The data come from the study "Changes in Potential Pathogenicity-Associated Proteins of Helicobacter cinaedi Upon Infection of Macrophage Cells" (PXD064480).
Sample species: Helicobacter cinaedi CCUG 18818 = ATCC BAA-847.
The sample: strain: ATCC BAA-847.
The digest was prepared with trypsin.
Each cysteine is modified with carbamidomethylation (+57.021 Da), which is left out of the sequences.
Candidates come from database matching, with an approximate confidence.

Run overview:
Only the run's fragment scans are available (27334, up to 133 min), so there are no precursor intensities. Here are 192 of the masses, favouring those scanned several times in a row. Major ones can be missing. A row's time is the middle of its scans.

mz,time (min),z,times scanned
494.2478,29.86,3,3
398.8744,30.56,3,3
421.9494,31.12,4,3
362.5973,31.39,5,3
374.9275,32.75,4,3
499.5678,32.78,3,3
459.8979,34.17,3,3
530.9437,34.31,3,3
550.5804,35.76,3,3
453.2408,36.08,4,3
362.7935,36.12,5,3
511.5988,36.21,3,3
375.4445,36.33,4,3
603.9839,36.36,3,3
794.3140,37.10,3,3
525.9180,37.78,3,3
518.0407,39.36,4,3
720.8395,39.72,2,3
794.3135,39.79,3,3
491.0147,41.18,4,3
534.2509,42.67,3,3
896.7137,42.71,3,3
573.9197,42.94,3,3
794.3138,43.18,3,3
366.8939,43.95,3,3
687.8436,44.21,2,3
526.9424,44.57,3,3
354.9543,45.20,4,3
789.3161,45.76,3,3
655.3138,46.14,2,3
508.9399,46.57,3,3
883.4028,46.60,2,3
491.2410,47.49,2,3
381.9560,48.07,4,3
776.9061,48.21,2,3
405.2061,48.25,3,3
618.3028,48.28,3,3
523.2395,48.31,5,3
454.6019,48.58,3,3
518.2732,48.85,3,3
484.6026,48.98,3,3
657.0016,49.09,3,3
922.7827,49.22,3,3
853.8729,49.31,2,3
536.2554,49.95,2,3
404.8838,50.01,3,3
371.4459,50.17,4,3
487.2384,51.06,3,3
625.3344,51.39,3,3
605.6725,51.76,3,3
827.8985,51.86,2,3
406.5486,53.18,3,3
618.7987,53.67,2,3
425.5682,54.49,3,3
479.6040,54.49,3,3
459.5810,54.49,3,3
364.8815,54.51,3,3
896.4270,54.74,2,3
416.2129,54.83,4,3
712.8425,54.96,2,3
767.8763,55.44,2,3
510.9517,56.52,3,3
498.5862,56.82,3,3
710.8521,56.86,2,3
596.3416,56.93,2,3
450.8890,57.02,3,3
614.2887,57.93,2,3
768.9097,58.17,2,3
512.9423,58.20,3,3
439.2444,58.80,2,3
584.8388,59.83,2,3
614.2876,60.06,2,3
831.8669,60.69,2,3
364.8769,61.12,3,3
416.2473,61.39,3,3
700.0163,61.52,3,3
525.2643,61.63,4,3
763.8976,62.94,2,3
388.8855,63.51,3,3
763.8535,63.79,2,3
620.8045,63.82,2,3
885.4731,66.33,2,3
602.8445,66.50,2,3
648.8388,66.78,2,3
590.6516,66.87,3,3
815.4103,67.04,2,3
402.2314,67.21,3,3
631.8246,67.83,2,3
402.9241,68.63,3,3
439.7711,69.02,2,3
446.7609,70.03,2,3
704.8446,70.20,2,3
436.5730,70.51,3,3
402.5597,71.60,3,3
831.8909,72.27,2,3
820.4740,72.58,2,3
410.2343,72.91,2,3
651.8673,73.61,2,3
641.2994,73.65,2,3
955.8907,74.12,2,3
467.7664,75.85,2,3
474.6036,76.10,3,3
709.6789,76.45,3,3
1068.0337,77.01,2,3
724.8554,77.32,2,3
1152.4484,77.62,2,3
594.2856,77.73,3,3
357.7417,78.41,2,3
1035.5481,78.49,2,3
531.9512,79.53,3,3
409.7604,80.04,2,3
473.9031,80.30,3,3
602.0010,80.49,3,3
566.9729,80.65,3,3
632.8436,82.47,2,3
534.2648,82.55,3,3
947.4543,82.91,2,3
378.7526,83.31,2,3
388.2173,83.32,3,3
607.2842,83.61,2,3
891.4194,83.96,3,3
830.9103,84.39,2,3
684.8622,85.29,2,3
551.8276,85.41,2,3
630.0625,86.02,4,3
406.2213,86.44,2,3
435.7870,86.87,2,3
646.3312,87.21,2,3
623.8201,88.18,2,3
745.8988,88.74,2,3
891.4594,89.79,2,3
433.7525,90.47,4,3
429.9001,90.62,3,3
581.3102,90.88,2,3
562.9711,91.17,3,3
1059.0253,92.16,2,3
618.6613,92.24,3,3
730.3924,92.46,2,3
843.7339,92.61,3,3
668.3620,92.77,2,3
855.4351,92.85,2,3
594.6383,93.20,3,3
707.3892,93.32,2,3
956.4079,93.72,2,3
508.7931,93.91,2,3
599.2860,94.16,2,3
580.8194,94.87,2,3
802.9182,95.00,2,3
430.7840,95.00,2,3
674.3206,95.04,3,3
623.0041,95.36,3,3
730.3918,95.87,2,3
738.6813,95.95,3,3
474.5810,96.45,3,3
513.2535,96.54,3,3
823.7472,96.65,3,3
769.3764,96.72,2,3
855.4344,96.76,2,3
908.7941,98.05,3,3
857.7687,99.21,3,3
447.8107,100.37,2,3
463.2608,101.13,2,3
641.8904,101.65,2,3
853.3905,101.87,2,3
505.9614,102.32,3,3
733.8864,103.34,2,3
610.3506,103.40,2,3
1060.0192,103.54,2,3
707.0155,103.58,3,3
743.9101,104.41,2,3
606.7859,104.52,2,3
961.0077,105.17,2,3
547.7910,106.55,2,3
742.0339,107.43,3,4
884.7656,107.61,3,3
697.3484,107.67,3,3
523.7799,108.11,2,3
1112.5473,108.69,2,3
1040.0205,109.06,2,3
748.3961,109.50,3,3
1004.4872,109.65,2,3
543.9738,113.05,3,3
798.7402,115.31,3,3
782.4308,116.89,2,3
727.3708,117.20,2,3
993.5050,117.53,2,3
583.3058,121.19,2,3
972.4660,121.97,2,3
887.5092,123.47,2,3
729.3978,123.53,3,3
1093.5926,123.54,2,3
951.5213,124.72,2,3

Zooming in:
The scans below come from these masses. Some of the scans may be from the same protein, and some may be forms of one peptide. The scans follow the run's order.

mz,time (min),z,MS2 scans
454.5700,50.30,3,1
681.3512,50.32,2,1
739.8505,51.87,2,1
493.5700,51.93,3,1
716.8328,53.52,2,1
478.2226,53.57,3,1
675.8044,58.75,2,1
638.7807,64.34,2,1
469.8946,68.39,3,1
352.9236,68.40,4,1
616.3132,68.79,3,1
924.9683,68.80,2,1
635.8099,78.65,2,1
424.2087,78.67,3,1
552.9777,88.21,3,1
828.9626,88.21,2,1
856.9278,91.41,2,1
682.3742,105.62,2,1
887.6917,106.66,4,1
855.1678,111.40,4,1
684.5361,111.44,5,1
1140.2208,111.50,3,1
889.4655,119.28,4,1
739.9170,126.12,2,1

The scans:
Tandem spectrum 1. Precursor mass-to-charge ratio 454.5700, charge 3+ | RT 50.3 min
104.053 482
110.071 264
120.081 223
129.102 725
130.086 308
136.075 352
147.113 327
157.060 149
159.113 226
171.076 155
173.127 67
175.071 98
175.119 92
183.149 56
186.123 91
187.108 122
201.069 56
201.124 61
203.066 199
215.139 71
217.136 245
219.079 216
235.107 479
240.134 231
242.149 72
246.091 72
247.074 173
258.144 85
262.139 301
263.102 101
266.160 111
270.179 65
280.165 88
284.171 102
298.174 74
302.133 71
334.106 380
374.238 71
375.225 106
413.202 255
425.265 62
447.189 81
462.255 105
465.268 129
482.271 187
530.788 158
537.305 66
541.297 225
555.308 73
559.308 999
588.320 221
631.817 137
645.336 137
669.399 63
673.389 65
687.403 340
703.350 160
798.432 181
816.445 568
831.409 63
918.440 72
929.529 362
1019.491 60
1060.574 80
Top hit: VSDMIEKPSIDK (prob. 99%)
Protein: UTP--glucose-1-phosphate uridylyltransferase (galU, A0AAI8ML76)
Assignments:
ion	m/z
Imm-M	104.053
y1-H2O	129.102
y1-NH3	130.086
y1	147.113
a2	159.113
SI-CO internal	173.127
SD-CO internal	175.071
b2	187.108
SI internal	201.124
SD internal	203.066
DM-CO internal	219.079
EK-H2O internal	240.134
DM internal	247.074
EK internal	258.144
y2	262.139
PSI-H2O internal	280.165
PSI internal	298.174
b3	302.133
SDM internal	334.106
y3	375.225
PSID internal	413.202
SDMI internal	447.189
y4	462.255
y8++	465.268
y9++	530.788
y5-H2O	541.297
y5	559.308
y11++	631.817
y6	687.403
y7-H2O	798.432
y7	816.445
y8	929.529
y9	1060.574

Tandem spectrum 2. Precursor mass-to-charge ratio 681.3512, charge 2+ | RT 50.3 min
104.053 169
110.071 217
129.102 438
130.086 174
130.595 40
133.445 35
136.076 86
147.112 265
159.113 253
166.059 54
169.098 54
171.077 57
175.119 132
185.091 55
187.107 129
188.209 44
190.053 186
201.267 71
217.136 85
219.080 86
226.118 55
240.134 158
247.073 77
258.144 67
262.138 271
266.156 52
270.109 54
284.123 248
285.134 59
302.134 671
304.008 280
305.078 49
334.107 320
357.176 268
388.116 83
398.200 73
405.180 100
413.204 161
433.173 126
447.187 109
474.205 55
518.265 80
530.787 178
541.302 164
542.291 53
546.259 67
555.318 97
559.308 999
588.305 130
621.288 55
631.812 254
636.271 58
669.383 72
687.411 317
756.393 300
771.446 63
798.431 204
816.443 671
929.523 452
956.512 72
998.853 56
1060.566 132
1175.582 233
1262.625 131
Same neutral mass as scan 1, in a different charge state and at about the same time. Recurring here: scan 1's y1, y2, y5, y7, y8, y9, y9++ and y11++.
Top hit: VSDMIEKPSIDK (prob. 99%)
Protein: UTP--glucose-1-phosphate uridylyltransferase (galU, A0AAI8ML76)
Assignments:
ion	m/z
Imm-M	104.053
y1-H2O	129.102
y1-NH3	130.086
y1	147.112
a2	159.113
b2-H2O	169.098
PS internal	185.091
b2	187.107
DM-CO internal	219.080
EK-H2O internal	240.134
DM internal	247.073
EK internal	258.144
y2	262.138
b3-H2O	284.123
b3	302.134
SDM internal	334.107
a4	405.180
PSID internal	413.204
b4	433.173
SDMI internal	447.187
a5	518.265
y9++	530.787
y5-H2O	541.302
b5	546.259
y5	559.308
y10++	588.305
y11++	631.812
y6-H2O	669.383
y7-H2O	798.431
y7	816.443
y8	929.523
y9	1060.566
y10	1175.582
y11	1262.625

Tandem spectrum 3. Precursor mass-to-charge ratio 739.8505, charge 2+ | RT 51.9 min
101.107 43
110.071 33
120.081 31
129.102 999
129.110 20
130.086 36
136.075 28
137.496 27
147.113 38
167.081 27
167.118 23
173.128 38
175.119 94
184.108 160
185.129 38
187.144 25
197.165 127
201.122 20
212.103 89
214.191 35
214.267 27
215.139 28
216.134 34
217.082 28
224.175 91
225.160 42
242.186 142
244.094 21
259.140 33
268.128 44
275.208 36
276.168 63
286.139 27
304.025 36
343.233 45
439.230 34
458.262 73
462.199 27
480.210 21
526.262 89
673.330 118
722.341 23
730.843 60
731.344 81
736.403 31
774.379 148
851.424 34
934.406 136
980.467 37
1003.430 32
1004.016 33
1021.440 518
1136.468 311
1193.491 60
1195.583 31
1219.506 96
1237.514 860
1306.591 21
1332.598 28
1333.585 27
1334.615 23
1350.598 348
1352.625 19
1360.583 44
Top hit: KLTDSCTFSYTR (prob. 99%)
Protein: UTP--glucose-1-phosphate uridylyltransferase (galU, A0AAI8ML76)
Assignments:
ion	m/z
a1	101.107
Imm-F	120.081
Imm-Y	136.075
y1	175.119
LT-CO internal	187.144
a2	214.191
LT internal	215.139
TD internal	217.082
b2-H2O	224.175
b2-NH3	225.160
b2	242.186
y2-NH3	259.140
y2	276.168
b3	343.233
y3	439.230
b4	458.262
y4	526.262
y5	673.330
parent-H2O++	730.843
parent-NH3++	731.344
y6	774.379
y7	934.406
y8-H2O	1003.430
y8	1021.440
y9	1136.468
y10-H2O	1219.506
y10	1237.514
y11-H2O	1332.598
y11	1350.598

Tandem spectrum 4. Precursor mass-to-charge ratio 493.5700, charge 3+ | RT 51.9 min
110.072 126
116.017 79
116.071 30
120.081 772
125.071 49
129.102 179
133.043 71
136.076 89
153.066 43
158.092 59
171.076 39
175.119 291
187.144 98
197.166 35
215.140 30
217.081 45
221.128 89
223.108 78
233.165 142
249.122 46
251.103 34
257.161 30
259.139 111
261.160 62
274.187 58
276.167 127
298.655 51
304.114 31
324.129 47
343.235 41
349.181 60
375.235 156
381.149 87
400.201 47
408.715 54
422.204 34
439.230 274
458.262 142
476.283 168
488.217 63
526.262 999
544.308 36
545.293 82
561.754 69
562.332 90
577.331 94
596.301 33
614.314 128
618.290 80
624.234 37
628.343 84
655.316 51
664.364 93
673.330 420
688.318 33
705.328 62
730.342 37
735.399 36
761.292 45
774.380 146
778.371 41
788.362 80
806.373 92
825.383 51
The same neutral mass as scan 3, in a different charge state and at about the same time. The peaks in common include that scan's b3, b4, y1, y2, y3, y4, y5 and y6.
Top hit: KLTDSCTFSYTR (prob. 99%)
Protein: UTP--glucose-1-phosphate uridylyltransferase (galU, A0AAI8ML76)
Assignments:
ion	m/z
Imm-F	120.081
Imm-C(cam)	133.043
Imm-Y	136.076
y1-NH3	158.092
y1	175.119
LT-CO internal	187.144
LT internal	215.140
TD internal	217.081
TF-CO internal	221.128
SY-CO internal	223.108
TF internal	249.122
SY internal	251.103
y2-NH3	259.139
y2	276.167
TDS internal	304.114
b3	343.235
y3-NH3	422.204
y3	439.230
b4	458.262
y4	526.262
b5	545.293
y5-H2O	655.316
y5	673.330
b6	705.328
y6	774.380
b7-H2O	788.362
b7	806.373

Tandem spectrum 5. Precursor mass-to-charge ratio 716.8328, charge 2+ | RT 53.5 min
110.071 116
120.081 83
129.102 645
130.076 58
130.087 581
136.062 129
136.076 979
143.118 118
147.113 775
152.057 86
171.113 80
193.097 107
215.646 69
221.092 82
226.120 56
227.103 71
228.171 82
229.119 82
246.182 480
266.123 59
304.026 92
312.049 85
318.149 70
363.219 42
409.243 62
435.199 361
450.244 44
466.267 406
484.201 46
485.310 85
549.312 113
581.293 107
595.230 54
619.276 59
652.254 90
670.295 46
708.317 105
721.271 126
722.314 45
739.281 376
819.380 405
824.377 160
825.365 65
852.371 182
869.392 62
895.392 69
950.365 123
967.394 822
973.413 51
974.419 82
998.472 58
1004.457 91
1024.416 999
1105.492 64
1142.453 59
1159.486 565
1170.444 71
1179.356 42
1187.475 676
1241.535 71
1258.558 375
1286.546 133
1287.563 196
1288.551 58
Top hit: RYDCGSIDGYVK (prob. 99%)
Protein: UTP--glucose-1-phosphate uridylyltransferase (galU, A0AAI8ML76)
Assignments:
ion	m/z
y1-H2O	129.102
y1-NH3	130.087
Imm-Y	136.076
y1	147.113
GY-CO internal	193.097
GY internal	221.092
y2-H2O	228.171
ID internal	229.119
y2	246.182
y3	409.243
b3	435.199
y4	466.267
b8++	484.201
y5	581.293
b4	595.230
b5	652.254
parent-NH3++	708.317
b6-H2O	721.271
b6	739.281
a7	824.377
b7	852.371
b8-NH3	950.365
b8	967.394
b9	1024.416
a10	1159.486
b10-NH3	1170.444
b10	1187.475
a11	1258.558
b11	1286.546

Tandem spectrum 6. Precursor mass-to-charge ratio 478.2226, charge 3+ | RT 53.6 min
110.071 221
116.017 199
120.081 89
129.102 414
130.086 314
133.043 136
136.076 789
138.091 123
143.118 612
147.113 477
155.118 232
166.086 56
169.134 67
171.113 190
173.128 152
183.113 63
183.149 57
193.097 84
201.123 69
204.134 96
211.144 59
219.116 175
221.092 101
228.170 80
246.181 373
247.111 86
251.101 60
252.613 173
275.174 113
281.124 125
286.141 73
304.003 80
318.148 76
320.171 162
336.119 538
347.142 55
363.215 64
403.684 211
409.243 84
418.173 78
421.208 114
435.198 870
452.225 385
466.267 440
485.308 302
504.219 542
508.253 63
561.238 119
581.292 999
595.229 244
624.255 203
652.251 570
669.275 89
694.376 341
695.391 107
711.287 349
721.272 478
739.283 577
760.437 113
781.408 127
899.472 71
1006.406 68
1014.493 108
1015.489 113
The same neutral mass as scan 5, in a different charge state and at about the same time. Shared peaks include scan 5's b4, b5, b6, y1, y2, y3, y4 and y5.
Top hit: RYDCGSIDGYVK (prob. 99%)
Protein: UTP--glucose-1-phosphate uridylyltransferase (galU, A0AAI8ML76)
Assignments:
ion	m/z
y1-H2O	129.102
y1-NH3	130.086
Imm-C(cam)	133.043
Imm-Y	136.076
y1	147.113
SI-CO internal	173.128
SI-H2O internal	183.113
GY-CO internal	193.097
SI internal	201.123
GY internal	221.092
y2-H2O	228.170
y2	246.181
IDG internal	286.141
b2	320.171
DGY internal	336.119
y3	409.243
b3-NH3	418.173
b3	435.198
y4	466.267
y5	581.292
b4	595.229
a5	624.255
b5	652.251
y6	694.376
a6	711.287
b6-H2O	721.272
b6	739.283
y7	781.408
b9-H2O	1006.406

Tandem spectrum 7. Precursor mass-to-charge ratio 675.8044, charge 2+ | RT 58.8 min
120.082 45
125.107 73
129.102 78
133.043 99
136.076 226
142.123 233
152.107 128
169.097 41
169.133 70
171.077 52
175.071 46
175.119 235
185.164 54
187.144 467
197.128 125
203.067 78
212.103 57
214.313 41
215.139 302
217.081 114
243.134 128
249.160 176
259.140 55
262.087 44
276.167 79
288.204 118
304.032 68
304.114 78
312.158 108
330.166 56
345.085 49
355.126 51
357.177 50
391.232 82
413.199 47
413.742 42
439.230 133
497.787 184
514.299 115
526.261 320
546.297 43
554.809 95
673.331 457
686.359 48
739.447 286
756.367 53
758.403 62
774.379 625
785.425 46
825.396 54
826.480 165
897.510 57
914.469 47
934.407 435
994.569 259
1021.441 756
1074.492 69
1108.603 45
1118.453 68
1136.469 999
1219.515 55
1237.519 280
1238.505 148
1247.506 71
Compared with scan 3, the neutral mass is about 128.09 Da lighter. Recurring here: scan 3's y3, y4, y5, y6, y7, y8, y9 and y10. Moved by the same mass: scan 3's b3 to 215.139 (b2 here), b4 to 330.166 (b3 here).
Top hit: LTDSCTFSYTR (prob. 99%)
Protein: UTP--glucose-1-phosphate uridylyltransferase (galU, A0AAI8ML76)
Assignments:
ion	m/z
Imm-F	120.082
Imm-C(cam)	133.043
Imm-Y	136.076
DS-CO internal	175.071
y1	175.119
a2	187.144
b2-H2O	197.128
DS internal	203.067
b2	215.139
TD internal	217.081
y2-NH3	259.140
CT internal	262.087
y2	276.167
TDS internal	304.114
b3-H2O	312.158
b3	330.166
y3	439.230
y4	526.261
y5	673.331
y6-H2O	756.367
y6	774.379
y7	934.407
y8	1021.441
y9-H2O	1118.453
y9	1136.469
y10-H2O	1219.515
y10	1237.519

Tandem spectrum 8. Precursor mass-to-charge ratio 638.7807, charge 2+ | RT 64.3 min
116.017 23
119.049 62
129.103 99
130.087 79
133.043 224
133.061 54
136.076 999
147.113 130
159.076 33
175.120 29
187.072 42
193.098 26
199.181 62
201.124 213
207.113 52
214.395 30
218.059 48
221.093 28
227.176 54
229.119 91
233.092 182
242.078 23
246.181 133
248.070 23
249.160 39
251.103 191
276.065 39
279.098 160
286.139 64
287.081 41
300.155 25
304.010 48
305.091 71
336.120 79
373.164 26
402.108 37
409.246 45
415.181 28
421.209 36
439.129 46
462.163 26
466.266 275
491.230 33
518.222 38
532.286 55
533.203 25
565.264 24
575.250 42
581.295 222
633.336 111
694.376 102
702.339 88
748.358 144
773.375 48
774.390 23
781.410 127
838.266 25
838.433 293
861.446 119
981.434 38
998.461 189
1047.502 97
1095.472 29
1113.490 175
Compared with scan 6, this peptide measures about 156.10 Da lighter. The peaks in common include scan 6's y1, y2, y3, y4, y5, y6 and y7. Shifted by that mass: that scan's b3 to 279.098 (b2 here), b4 to 439.129 (b3 here).
Top hit: YDCGSIDGYVK (prob. 99%)
Protein: UTP--glucose-1-phosphate uridylyltransferase (galU, A0AAI8ML76)
Assignments:
ion	m/z
y1-H2O	129.103
y1-NH3	130.087
Imm-C(cam)	133.043
Imm-Y	136.076
y1	147.113
GY-CO internal	193.098
SI internal	201.124
CG internal	218.059
GY internal	221.093
ID internal	229.119
y2	246.181
DC-CO internal	248.070
a2	251.103
DC internal	276.065
b2	279.098
IDG internal	286.139
CGS-H2O internal	287.081
CGS internal	305.091
DGY internal	336.120
y3	409.246
b3	439.129
y4	466.266
y5	581.295
y6	694.376
y7	781.410
y8	838.433
y9-NH3	981.434
y9	998.461
y10-H2O	1095.472
y10	1113.490

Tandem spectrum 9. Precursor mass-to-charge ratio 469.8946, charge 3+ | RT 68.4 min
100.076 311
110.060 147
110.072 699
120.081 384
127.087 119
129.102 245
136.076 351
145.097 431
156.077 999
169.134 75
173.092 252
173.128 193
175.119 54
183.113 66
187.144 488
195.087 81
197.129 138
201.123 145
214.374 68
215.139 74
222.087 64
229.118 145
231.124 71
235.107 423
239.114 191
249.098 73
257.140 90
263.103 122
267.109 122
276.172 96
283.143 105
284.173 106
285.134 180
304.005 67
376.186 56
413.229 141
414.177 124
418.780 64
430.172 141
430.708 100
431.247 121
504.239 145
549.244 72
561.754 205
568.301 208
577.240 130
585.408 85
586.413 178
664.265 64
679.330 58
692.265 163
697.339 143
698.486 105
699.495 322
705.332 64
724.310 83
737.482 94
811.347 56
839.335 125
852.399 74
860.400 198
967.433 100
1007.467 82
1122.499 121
Top hit: ATIDFYEHFKH (prob. 99%)
Protein: UTP--glucose-1-phosphate uridylyltransferase (galU, A0AAI8ML76)
Assignments:
ion	m/z
Imm-H	110.072
Imm-F	120.081
Imm-Y	136.076
a2	145.097
y1	156.077
b2	173.092
TI-CO internal	187.144
TI-H2O internal	197.129
ID-CO internal	201.123
TI internal	215.139
ID internal	229.118
DF-CO internal	235.107
EH-CO internal	239.114
EH-H2O internal	249.098
HF-CO internal	257.140
DF internal	263.103
EH internal	267.109
FK internal	276.172
y2	284.173
HF internal	285.134
IDF internal	376.186
y3-H2O	413.229
EHF internal	414.177
YEH internal	430.172
y6++	430.708
y3	431.247
y7++	504.239
y8++	561.754
y4	568.301
FYEH internal	577.240
y5-H2O	679.330
y5	697.339
y6	860.400
y7	1007.467
y8	1122.499

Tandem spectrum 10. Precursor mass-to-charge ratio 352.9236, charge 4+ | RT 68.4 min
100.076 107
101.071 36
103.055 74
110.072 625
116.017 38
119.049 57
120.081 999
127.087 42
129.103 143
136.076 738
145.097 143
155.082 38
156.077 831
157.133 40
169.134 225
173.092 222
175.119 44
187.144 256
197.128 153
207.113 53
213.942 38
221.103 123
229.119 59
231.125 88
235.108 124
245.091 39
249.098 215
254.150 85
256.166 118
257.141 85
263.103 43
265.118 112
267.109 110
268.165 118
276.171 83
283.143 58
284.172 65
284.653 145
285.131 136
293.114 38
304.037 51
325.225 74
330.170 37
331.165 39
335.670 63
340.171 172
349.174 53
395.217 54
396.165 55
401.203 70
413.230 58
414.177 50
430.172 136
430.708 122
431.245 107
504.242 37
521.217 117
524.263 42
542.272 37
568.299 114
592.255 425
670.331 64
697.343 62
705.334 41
Top hit: ATIDFYEHFKH at M+1 (prob. 99%)
Protein: UTP--glucose-1-phosphate uridylyltransferase (galU, A0AAI8ML76)
Assignments:
ion	m/z
Imm-H	110.072
Imm-F	120.081
Imm-Y	136.076
a2	145.097
b2-H2O	155.082
y1	156.077
b2	173.092
ID internal	229.119
DF-CO internal	235.108
EH-H2O internal	249.098
DF internal	263.103
YE-CO internal	265.118
EH internal	267.109
b3-H2O	268.165
FK internal	276.171
y2	284.172
y4++	284.653
YE internal	293.114
y5-H2O++	340.171
y5++	349.174
EHF-H2O internal	396.165
b4	401.203
y3-H2O	413.230
EHF internal	414.177
YEH internal	430.172
y6++	430.708
y3	431.245
y7++	504.242
EHFK internal	542.272
y4	568.299
y5	697.343

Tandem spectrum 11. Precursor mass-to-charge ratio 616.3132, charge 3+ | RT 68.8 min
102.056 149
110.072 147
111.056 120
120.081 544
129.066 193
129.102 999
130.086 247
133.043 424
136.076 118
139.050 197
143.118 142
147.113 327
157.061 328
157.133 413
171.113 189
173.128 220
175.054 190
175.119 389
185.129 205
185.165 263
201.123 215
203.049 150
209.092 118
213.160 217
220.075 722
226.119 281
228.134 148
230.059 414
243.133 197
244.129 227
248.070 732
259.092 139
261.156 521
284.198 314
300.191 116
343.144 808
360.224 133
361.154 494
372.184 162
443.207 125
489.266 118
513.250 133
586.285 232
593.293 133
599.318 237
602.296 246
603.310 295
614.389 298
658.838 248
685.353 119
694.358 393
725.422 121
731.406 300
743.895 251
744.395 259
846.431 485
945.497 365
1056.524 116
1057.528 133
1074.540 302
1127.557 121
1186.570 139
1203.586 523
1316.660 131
Top hit: CSIVAIEEVDKNEVNK (prob. 99%)
Protein: UTP--glucose-1-phosphate uridylyltransferase (galU, A0AAI8ML76)
Assignments:
ion	m/z
Imm-E	102.056
y1-H2O	129.102
y1-NH3	130.086
a1	133.043
VA-CO internal	143.118
y1	147.113
AI-CO internal	157.133
VA internal	171.113
SI-CO internal	173.128
AI internal	185.129
IV-CO internal	185.165
SI internal	201.123
IV internal	213.160
a2	220.075
b2-H2O	230.059
IE internal	243.133
y2-NH3	244.129
b2	248.070
EE internal	259.092
y2	261.156
IVA internal	284.198
SIV internal	300.191
b3-H2O	343.144
y3	360.224
b3	361.154
y4	489.266
b5-H2O	513.250
y5-NH3	586.285
y10-H2O++	593.293
y10++	602.296
y5	603.310
y11++	658.838
y12-H2O++	685.353
y12++	694.358
y6	731.406
y13++	743.895
y13++ isotope	744.395
y7	846.431
y8	945.497
y9-H2O	1056.524
y9-H2O isotope	1057.528
y9	1074.540
y10	1203.586
y11	1316.660

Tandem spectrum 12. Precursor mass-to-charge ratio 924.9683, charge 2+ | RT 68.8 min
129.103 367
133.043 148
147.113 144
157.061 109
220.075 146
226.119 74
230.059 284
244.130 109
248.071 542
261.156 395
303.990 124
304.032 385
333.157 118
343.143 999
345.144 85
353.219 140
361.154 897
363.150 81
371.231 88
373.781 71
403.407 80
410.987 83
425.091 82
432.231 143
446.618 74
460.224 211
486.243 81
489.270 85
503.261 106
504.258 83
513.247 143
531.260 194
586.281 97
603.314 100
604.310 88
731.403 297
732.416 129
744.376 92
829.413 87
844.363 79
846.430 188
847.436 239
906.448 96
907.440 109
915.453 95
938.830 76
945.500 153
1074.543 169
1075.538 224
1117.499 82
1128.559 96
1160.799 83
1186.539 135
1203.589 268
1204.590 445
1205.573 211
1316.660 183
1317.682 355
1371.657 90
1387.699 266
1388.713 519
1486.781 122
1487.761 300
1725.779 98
Top hit: CSIVAIEEVDKNEVNK at M+2 (prob. 99%)
Protein: UTP--glucose-1-phosphate uridylyltransferase (galU, A0AAI8ML76)
Assignments:
ion	m/z
y1-H2O	129.103
a1	133.043
y1	147.113
a2	220.075
b2-H2O	230.059
y2-NH3	244.130
b2	248.071
y2	261.156
a3	333.157
b3-H2O	343.143
b3	361.154
SIVA internal	371.231
a4	432.231
b4	460.224
y4	489.270
a5	503.261
b5-H2O	513.247
b5	531.260
y5-NH3	586.281
y5	603.314
y6	731.403
y7-NH3	829.413
y7	846.430
y7 isotope	847.436
parent-NH3++	915.453
y8	945.500
y9	1074.543
y9 isotope	1075.538
y10	1203.589
y10 isotope	1204.590
y11	1316.660
y12	1387.699
y12 isotope	1388.713
y13	1486.781

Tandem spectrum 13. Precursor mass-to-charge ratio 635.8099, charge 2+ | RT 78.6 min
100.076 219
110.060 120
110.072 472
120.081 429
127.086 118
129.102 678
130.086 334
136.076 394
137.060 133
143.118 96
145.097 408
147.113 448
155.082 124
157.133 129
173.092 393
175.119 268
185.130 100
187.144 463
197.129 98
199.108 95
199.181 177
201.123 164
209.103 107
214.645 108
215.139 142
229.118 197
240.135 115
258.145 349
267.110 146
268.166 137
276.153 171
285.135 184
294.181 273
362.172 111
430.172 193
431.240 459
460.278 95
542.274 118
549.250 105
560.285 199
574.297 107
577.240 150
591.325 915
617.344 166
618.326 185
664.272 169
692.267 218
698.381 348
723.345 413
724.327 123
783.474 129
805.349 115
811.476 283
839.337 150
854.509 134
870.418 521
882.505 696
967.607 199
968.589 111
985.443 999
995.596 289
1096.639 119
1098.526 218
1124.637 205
Against scan 9, the neutral mass is about 137.06 Da lighter. The peaks in common include scan 9's b2. Moved by the same mass, divided by the ion's charge: that scan's y2 to 147.113 (y1 here), y4 to 431.240 (y3 here), y5 to 560.285 (y4 here), y6 to 723.345 (y5 here), y6++ to 362.172 (y5++ here).
Top hit: ATIDFYEHFK (prob. 99%)
Protein: UTP--glucose-1-phosphate uridylyltransferase (galU, A0AAI8ML76)
Assignments:
ion	m/z
Imm-H	110.072
Imm-F	120.081
y1-H2O	129.102
y1-NH3	130.086
Imm-Y	136.076
a2	145.097
y1	147.113
b2-H2O	155.082
b2	173.092
TI-CO internal	187.144
TI-H2O internal	197.129
ID-CO internal	201.123
TI internal	215.139
ID internal	229.118
EH internal	267.110
b3-H2O	268.166
HF internal	285.135
y2	294.181
y5++	362.172
YEH internal	430.172
y3	431.240
y4-H2O	542.274
y4	560.285
FYEH internal	577.240
y5	723.345
y6	870.418
y7	985.443
y8	1098.526
Probable second peptide in the scan: AIRDEIIALEK, 2+, precursor 635.87. Ions: b2 185.130, y2 276.153, y4 460.278, b6 698.381, b8 882.505, b10 1124.637

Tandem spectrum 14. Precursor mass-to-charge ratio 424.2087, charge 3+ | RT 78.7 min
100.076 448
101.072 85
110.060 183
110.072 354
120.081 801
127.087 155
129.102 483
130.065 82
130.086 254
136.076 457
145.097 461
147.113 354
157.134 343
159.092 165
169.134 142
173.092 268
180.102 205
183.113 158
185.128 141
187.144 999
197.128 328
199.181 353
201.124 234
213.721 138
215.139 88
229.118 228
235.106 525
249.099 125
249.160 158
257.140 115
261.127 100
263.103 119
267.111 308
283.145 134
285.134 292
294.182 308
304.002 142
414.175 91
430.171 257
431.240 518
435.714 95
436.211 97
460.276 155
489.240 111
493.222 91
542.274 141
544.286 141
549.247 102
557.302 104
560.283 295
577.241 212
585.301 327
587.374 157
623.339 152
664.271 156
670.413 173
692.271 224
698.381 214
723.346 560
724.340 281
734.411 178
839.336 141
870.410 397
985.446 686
Same neutral mass as scan 13, in a different charge state and at about the same time. The peaks in common include scan 13's b2, y1, y2, y3, y4, y5, y6 and y7.
Top hit: ATIDFYEHFK (prob. 99%)
Protein: UTP--glucose-1-phosphate uridylyltransferase (galU, A0AAI8ML76)
Assignments:
ion	m/z
Imm-H	110.072
Imm-F	120.081
y1-H2O	129.102
y1-NH3	130.086
Imm-Y	136.076
a2	145.097
y1	147.113
b2	173.092
y2	294.182
EHF internal	414.175
YEH internal	430.171
y3	431.240
y6++	435.714
y6++ isotope	436.211
y7++	493.222
y4-H2O	542.274
y4	560.283
FYEH internal	577.241
y5	723.346
y6	870.410
y7	985.446

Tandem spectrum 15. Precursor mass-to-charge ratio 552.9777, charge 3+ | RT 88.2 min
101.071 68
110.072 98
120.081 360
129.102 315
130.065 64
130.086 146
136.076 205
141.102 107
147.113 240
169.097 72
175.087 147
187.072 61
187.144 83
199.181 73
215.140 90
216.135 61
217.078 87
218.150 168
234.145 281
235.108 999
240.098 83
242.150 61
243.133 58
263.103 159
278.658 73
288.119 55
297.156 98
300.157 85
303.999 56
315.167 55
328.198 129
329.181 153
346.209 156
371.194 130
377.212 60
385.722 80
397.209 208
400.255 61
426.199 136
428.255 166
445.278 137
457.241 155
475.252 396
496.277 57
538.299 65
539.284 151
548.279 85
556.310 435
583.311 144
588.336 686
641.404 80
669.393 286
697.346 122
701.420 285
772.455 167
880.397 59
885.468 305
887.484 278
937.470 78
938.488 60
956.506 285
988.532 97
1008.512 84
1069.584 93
Top hit: KGEIQITDALLEQAK (prob. 99%)
Protein: UTP--glucose-1-phosphate uridylyltransferase (galU, A0AAI8ML76)
Assignments:
ion	m/z
Imm-Q	101.071
y1-H2O	129.102
y1-NH3	130.086
y1	147.113
b2-NH3	169.097
GE internal	187.072
IT-CO internal	187.144
IT internal	215.140
y2	218.150
IQ internal	242.150
EI internal	243.133
b5++	278.658
TDA internal	288.119
b3-H2O	297.156
GEI internal	300.157
b3	315.167
y3-H2O	328.198
y3-NH3	329.181
y3	346.209
EIQ internal	371.194
b7-NH3++	377.212
b7++	385.722
a4	400.255
b4	428.255
y4-H2O	457.241
y4	475.252
b5-H2O	538.299
b5-NH3	539.284
b5	556.310
y5	588.336
b6	669.393
y6	701.420
y7	772.455
b8	885.468
y8	887.484
b9-H2O	938.488
b9	956.506
y9	988.532
b10	1069.584

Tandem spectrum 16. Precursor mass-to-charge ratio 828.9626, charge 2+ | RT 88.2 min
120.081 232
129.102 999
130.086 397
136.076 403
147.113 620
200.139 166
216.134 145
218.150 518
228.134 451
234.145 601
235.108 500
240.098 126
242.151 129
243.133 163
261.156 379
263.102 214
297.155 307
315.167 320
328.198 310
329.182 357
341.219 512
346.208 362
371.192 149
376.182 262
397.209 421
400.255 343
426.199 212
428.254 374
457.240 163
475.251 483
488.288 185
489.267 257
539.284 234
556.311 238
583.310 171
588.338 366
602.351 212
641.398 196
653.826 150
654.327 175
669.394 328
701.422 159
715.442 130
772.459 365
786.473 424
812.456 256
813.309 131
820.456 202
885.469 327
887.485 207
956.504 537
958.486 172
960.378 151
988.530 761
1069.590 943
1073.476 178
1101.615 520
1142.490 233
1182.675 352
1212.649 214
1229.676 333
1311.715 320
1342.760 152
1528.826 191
Same neutral mass as scan 15, at another charge and at about the same time. The peaks in common include that scan's y2, y3, y4, y5, y6, y7, y8 and y9.
Top hit: KGEIQITDALLEQAK (prob. 99%)
Protein: UTP--glucose-1-phosphate uridylyltransferase (galU, A0AAI8ML76)
Assignments:
ion	m/z
y1-H2O	129.102
y1-NH3	130.086
y1	147.113
y2-H2O	200.139
y2	218.150
IQ internal	242.151
EI internal	243.133
b3-H2O	297.155
b3	315.167
y3-H2O	328.198
y3-NH3	329.182
y3	346.208
EIQ internal	371.192
a4	400.255
b4	428.254
y4-H2O	457.240
y4	475.251
b5-NH3	539.284
b5	556.311
y5	588.338
a6	641.398
b6	669.394
y6	701.422
y7	772.459
parent-NH3++	820.456
b8	885.469
y8	887.485
b9	956.504
y9	988.530
b10	1069.590
y10	1101.615
b11	1182.675
y11-NH3	1212.649
y11	1229.676
b12	1311.715
y12	1342.760
y14	1528.826

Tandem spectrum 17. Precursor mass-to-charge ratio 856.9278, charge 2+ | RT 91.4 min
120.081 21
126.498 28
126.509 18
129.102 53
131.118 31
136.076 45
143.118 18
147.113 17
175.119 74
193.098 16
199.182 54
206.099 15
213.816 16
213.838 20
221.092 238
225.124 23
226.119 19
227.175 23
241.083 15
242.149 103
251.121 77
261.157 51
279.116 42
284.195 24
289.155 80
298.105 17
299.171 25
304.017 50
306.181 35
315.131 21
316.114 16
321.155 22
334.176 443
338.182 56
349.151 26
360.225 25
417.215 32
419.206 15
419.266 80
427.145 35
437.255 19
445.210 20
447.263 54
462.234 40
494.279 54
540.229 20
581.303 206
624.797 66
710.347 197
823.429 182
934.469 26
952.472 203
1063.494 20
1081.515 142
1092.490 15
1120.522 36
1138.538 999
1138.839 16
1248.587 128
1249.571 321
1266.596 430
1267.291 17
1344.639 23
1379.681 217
Top hit: YGIIQGEEIESGVYR (prob. 99%)
Protein: UTP--glucose-1-phosphate uridylyltransferase (galU, A0AAI8ML76)
Assignments:
ion	m/z
Imm-Y	136.076
y1	175.119
a2	193.098
II-CO internal	199.182
b2	221.092
II internal	227.175
IQ internal	242.149
GII internal	284.195
GEE-H2O internal	298.105
IQG internal	299.171
a3	306.181
QGE internal	315.131
GEE internal	316.114
y2-NH3	321.155
b3	334.176
y2	338.182
a4	419.266
y3	437.255
b4	447.263
y5	581.303
y11-H2O++	624.797
y6	710.347
y7	823.429
y8-H2O	934.469
y8	952.472
y9	1081.515
y10-H2O	1120.522
y10	1138.538
y11-H2O	1248.587
y11-NH3	1249.571
y11	1266.596
y12	1379.681

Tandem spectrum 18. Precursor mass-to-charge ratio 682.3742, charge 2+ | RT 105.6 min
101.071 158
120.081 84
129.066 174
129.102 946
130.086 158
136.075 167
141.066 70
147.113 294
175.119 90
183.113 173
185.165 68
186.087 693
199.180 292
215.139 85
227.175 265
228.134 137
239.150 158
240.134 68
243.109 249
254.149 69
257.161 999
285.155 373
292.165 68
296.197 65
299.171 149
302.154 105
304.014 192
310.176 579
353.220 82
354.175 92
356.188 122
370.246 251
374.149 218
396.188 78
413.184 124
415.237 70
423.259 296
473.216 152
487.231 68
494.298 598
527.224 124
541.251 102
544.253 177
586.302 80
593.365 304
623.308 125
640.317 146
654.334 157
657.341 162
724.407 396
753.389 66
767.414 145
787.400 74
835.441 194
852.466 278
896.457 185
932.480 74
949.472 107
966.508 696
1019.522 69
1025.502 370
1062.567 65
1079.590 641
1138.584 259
Top hit: GAGVLNQMVALYK (prob. 99%)
Protein: UTP--glucose-1-phosphate uridylyltransferase (galU, A0AAI8ML76)
Assignments:
ion	m/z
a2	101.071
b2	129.066
y1-H2O	129.102
y1-NH3	130.086
Imm-Y	136.075
y1	147.113
b3	186.087
LN internal	228.134
NQ internal	243.109
a4	257.161
b4	285.155
y2-H2O	292.165
MVA internal	302.154
y2	310.176
NQM internal	374.149
MVAL internal	415.237
y3	423.259
NQMV internal	473.216
LNQM internal	487.231
y4	494.298
y5	593.365
y6	724.407
y7-NH3	835.441
y7	852.466
y8-NH3	949.472
y8	966.508
y9-NH3	1062.567
y9	1079.590
Probable second peptide in the scan: LLIEEILNHDR, 2+, precursor 682.88. Ions: y1 175.119, b2 227.175, y4 541.251, y5 654.334, y6 767.414, y7 896.457, y8 1025.502, y9 1138.584

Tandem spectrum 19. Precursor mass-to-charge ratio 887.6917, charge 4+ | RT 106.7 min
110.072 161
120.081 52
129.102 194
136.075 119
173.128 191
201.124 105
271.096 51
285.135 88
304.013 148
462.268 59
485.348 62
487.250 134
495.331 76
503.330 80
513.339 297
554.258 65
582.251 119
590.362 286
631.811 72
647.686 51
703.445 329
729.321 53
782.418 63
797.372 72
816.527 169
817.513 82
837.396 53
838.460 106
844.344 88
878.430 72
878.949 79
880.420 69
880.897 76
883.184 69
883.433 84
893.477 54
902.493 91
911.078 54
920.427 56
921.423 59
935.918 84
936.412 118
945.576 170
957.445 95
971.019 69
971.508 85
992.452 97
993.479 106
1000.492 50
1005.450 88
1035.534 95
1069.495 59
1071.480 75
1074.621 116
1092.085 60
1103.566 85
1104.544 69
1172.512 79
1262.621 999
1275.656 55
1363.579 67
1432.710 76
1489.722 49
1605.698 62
Top hit: SIEDHFDINYELEHQISGTDKEELLSSIRK at M+2 (prob. 99%)
Protein: UTP--glucose-1-phosphate uridylyltransferase (galU, A0AAI8ML76)
Assignments:
ion	m/z
Imm-H	110.072
Imm-F	120.081
y1-H2O	129.102
Imm-Y	136.075
a2	173.128
b2	201.124
HF internal	285.135
y4	503.330
a5	554.258
b5	582.251
y5	590.362
y17+++	647.686
y6	703.445
b6	729.321
y7	816.527
y15++	838.460
b7	844.344
y16-H2O++	893.477
y16++	902.493
b15++	935.918
b15++ isotope	936.412
y8	945.576
b8	957.445
y17++	971.019
b16++	992.452
y18++	1035.534
b9	1071.480
y9	1074.621
y19++	1092.085
b20++	1172.512
b11	1363.579
b13	1605.698

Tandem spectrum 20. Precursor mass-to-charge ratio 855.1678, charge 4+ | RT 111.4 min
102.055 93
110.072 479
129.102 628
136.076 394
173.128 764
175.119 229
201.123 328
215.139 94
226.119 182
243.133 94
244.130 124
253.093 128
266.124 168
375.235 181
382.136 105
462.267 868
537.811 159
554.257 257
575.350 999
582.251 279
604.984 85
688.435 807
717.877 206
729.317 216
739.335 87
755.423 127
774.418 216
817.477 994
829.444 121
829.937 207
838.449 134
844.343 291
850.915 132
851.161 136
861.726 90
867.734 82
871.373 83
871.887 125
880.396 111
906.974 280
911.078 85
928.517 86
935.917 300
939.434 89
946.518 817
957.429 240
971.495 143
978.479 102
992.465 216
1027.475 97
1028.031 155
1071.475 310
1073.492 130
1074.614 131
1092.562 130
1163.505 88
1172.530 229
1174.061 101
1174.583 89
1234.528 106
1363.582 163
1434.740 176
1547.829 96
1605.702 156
Top hit: SIEDHFDINYELEHQISGTDKEELLSSIR (prob. 99%)
Protein: UTP--glucose-1-phosphate uridylyltransferase (galU, A0AAI8ML76)
Assignments:
ion	m/z
Imm-E	102.055
Imm-H	110.072
Imm-Y	136.076
a2	173.128
y1	175.119
b2	201.123
IE-CO internal	215.139
IE internal	243.133
DK internal	244.130
DH internal	253.093
HQ internal	266.124
y3	375.235
EDH internal	382.136
y4	462.267
y9++	537.811
a5	554.257
y5	575.350
b5	582.251
y16+++	604.984
y6	688.435
y13++	717.877
b6	729.317
y14++	774.418
y7	817.477
y15-H2O++	829.444
y15-NH3++	829.937
y15++	838.449
b7	844.343
parent-NH3++++	850.915
parent-NH3++++ isotope	851.161
b22+++	867.734
b14++	871.887
y16++	906.974
y8-H2O	928.517
b15++	935.917
y8	946.518
b8	957.429
y17++	971.495
b16++	992.465
y18++	1028.031
b9	1071.475
y9	1074.614
y19++	1092.562
b20-H2O++	1163.505
b20++	1172.530
b10	1234.528
b11	1363.582
y13	1434.740
y14	1547.829
b13	1605.702

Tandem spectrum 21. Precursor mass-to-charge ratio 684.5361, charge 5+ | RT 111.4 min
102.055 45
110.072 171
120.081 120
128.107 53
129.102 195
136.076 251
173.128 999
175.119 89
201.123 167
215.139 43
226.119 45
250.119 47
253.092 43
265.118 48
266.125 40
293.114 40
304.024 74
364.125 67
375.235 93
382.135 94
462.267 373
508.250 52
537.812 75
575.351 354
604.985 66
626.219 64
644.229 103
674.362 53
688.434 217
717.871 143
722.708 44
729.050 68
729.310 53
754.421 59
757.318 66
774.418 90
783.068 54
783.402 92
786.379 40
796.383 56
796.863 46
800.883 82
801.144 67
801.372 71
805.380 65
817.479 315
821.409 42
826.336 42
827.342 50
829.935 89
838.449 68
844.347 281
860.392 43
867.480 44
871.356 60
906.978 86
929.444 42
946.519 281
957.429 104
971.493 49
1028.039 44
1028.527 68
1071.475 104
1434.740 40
Top hit: SIEDHFDINYELEHQISGTDKEELLSSIR at M+1 (prob. 99%)
Protein: UTP--glucose-1-phosphate uridylyltransferase (galU, A0AAI8ML76)
Assignments:
ion	m/z
Imm-E	102.055
Imm-H	110.072
Imm-F	120.081
Imm-Y	136.076
a2	173.128
y1	175.119
b2	201.123
DH internal	253.092
YE-CO internal	265.118
HQ internal	266.125
YE internal	293.114
EDH-H2O internal	364.125
y3	375.235
EDH internal	382.135
y4	462.267
LEHQ internal	508.250
y9++	537.812
y5	575.351
y16+++	604.985
y12++	674.362
y6	688.434
y13++	717.871
b6	729.310
y14++	774.418
y20+++	783.068
y20+++ isotope	783.402
y7	817.479
b7-H2O	826.336
b7-H2O isotope	827.342
y15-NH3++	829.935
y15++	838.449
b7	844.347
y16++	906.978
y8	946.519
b8	957.429
y17++	971.493
y18++	1028.039
b9	1071.475
y13	1434.740

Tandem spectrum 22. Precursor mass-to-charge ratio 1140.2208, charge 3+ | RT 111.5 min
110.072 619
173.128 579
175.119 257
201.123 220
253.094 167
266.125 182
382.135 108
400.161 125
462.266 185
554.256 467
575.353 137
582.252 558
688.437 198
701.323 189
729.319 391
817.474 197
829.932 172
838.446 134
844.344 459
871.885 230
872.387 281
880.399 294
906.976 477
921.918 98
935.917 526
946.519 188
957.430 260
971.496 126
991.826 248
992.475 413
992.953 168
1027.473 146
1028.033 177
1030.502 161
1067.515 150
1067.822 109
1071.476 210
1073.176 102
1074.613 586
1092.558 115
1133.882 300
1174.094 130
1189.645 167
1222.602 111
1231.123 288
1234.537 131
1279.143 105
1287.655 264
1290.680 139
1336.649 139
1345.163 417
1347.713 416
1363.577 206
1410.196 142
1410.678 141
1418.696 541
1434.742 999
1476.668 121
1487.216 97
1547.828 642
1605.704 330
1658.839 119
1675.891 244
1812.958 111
Top hit: SIEDHFDINYELEHQISGTDKEELLSSIR at M+1 (prob. 99%)
Protein: UTP--glucose-1-phosphate uridylyltransferase (galU, A0AAI8ML76)
Assignments:
ion	m/z
Imm-H	110.072
a2	173.128
y1	175.119
b2	201.123
DH internal	253.094
HQ internal	266.125
EDH internal	382.135
DHF internal	400.161
y4	462.266
a5	554.256
y5	575.353
b5	582.252
y6	688.437
a6	701.323
b6	729.319
y7	817.474
y15-NH3++	829.932
y15++	838.446
b7	844.344
b14++	871.885
b14++ isotope	872.387
y16++	906.976
b15++	935.917
y8	946.519
b8	957.430
y17++	971.496
y18++	1028.033
b9	1071.476
y27+++	1073.176
y9	1074.613
y19++	1092.558
parent-H2O+++	1133.882
y20++	1174.094
y10	1189.645
y21-NH3++	1222.602
y21++	1231.123
b10	1234.537
y22-NH3++	1279.143
y22++	1287.655
y11	1290.680
y23-NH3++	1336.649
y23++	1345.163
y12	1347.713
b11	1363.577
y24-NH3++	1410.196
y24++	1418.696
y13	1434.742
b12	1476.668
y25++	1487.216
y14	1547.828
b13	1605.704
y15-NH3	1658.839
y15	1675.891
y16	1812.958

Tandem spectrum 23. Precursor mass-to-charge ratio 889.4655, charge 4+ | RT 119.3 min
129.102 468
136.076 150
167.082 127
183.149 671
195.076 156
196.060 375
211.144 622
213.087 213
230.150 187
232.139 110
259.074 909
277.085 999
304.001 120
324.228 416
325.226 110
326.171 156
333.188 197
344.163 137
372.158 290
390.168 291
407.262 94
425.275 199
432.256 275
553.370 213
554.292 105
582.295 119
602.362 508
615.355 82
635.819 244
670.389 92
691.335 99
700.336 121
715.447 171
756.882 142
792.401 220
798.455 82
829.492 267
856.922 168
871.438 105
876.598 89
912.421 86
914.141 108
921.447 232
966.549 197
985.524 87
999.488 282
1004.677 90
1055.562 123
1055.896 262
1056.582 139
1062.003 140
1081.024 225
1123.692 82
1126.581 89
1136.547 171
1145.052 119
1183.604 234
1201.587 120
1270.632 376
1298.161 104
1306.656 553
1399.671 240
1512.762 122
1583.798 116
Top hit: EM[Oxidation]LPILTKPLIQYGVEEALESGCHNIGIVTGR at M+1 (prob. 99%)
Protein: UTP--glucose-1-phosphate uridylyltransferase (galU, A0AAI8ML76)
Assignments:
ion	m/z
Imm-Y	136.076
LP-CO internal	183.149
LP internal	211.144
b2-CH4SO	213.087
TK internal	230.150
y2	232.139
b2-H2O	259.074
b2	277.085
LPI internal	324.228
b3-CH4SO	326.171
y3	333.188
b3-H2O	372.158
b3	390.168
PILT internal	425.275
y4	432.256
PILTK internal	553.370
b5-H2O	582.295
y6	602.362
y12++	635.819
y13-H2O++	691.335
y13++	700.336
y7	715.447
y14++	756.882
y15++	792.401
b14-H2O++	798.455
y8	829.492
y16++	856.922
y24+++	871.438
y25+++	914.141
y17++	921.447
y9	966.549
y27+++	985.524
y19++	999.488
y29+++	1055.562
y29+++ isotope	1055.896
y20++	1081.024
y10	1126.581
y21-NH3++	1136.547
y21++	1145.052
y11	1183.604
y22++	1201.587
y12	1270.632
y24-NH3++	1298.161
y24++	1306.656
y13	1399.671
y14	1512.762
y15	1583.798

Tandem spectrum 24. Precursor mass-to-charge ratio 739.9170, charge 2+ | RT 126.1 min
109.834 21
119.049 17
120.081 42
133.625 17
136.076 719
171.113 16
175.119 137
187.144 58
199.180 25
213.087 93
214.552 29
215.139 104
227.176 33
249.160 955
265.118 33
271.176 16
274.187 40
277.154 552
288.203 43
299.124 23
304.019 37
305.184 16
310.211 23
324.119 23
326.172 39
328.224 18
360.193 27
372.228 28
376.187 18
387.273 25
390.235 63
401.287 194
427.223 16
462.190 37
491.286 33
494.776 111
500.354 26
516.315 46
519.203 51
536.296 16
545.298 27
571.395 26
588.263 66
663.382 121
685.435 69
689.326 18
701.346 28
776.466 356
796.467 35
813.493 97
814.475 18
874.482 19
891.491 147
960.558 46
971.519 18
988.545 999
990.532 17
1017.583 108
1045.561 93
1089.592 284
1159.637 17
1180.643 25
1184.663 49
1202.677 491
Top hit: YILTPDIFDILR (prob. 99%)
Protein: UTP--glucose-1-phosphate uridylyltransferase (galU, A0AAI8ML76)
Assignments:
ion	m/z
Imm-F	120.081
Imm-Y	136.076
y1	175.119
LT-CO internal	187.144
IL-CO internal	199.180
PD internal	213.087
LT internal	215.139
IL internal	227.176
a2	249.160
y2-NH3	271.176
b2	277.154
y2	288.203
ILT-H2O internal	310.211
PDI internal	326.172
ILT internal	328.224
b3-H2O	372.228
DIF internal	376.187
b3	390.235
y3	401.287
b4	491.286
y8++	494.776
y4	516.315
y9-H2O++	536.296
y9++	545.298
PDIFD internal	588.263
y5	663.382
PDIFDI internal	701.346
y6	776.466
y7	891.491
y8-NH3	971.519
y8	988.545
y9	1089.592
y10-H2O	1184.663
y10	1202.677

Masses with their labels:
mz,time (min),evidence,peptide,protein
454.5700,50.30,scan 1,VSDMIEKPSIDK,galU
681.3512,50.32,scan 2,VSDMIEKPSIDK,galU
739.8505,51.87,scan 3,KLTDSCTFSYTR,galU
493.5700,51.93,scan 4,KLTDSCTFSYTR,galU
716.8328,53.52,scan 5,RYDCGSIDGYVK,galU
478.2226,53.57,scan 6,RYDCGSIDGYVK,galU
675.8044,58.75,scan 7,LTDSCTFSYTR,galU
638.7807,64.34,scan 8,YDCGSIDGYVK,galU
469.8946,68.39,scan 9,ATIDFYEHFKH,galU
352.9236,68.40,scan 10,ATIDFYEHFKH at M+1,galU
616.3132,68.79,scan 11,CSIVAIEEVDKNEVNK,galU
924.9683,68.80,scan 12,CSIVAIEEVDKNEVNK at M+2,galU
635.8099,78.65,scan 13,ATIDFYEHFK,galU
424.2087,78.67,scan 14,ATIDFYEHFK,galU
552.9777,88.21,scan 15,KGEIQITDALLEQAK,galU
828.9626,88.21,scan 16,KGEIQITDALLEQAK,galU
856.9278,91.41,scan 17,YGIIQGEEIESGVYR,galU
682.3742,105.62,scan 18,GAGVLNQMVALYK,galU
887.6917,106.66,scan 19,SIEDHFDINYELEHQISGTDKEELLSSIRK at M+2,galU
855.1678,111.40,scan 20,SIEDHFDINYELEHQISGTDKEELLSSIR,galU
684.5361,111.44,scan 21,SIEDHFDINYELEHQISGTDKEELLSSIR at M+1,galU
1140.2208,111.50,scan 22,SIEDHFDINYELEHQISGTDKEELLSSIR at M+1,galU
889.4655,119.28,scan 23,EM[Oxidation]LPILTKPLIQYGVEEALESGCHNIGIVTGR at M+1,galU
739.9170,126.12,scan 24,YILTPDIFDILR,galU

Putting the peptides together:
- Scans 1, 2, 3, 4, 5, 6, 7, 8, 9, 10, 11, 12, 13, 14, 15, 16, 17, 18, 19, 20, 21, 22, 23 and 24: 15 peptides of UTP--glucose-1-phosphate uridylyltransferase (galU, A0AAI8ML76). These scans cover residues 26-57, 61-101, 138-150, 154-196, 207-218, 225-239 and 252-274 of its 274 residues.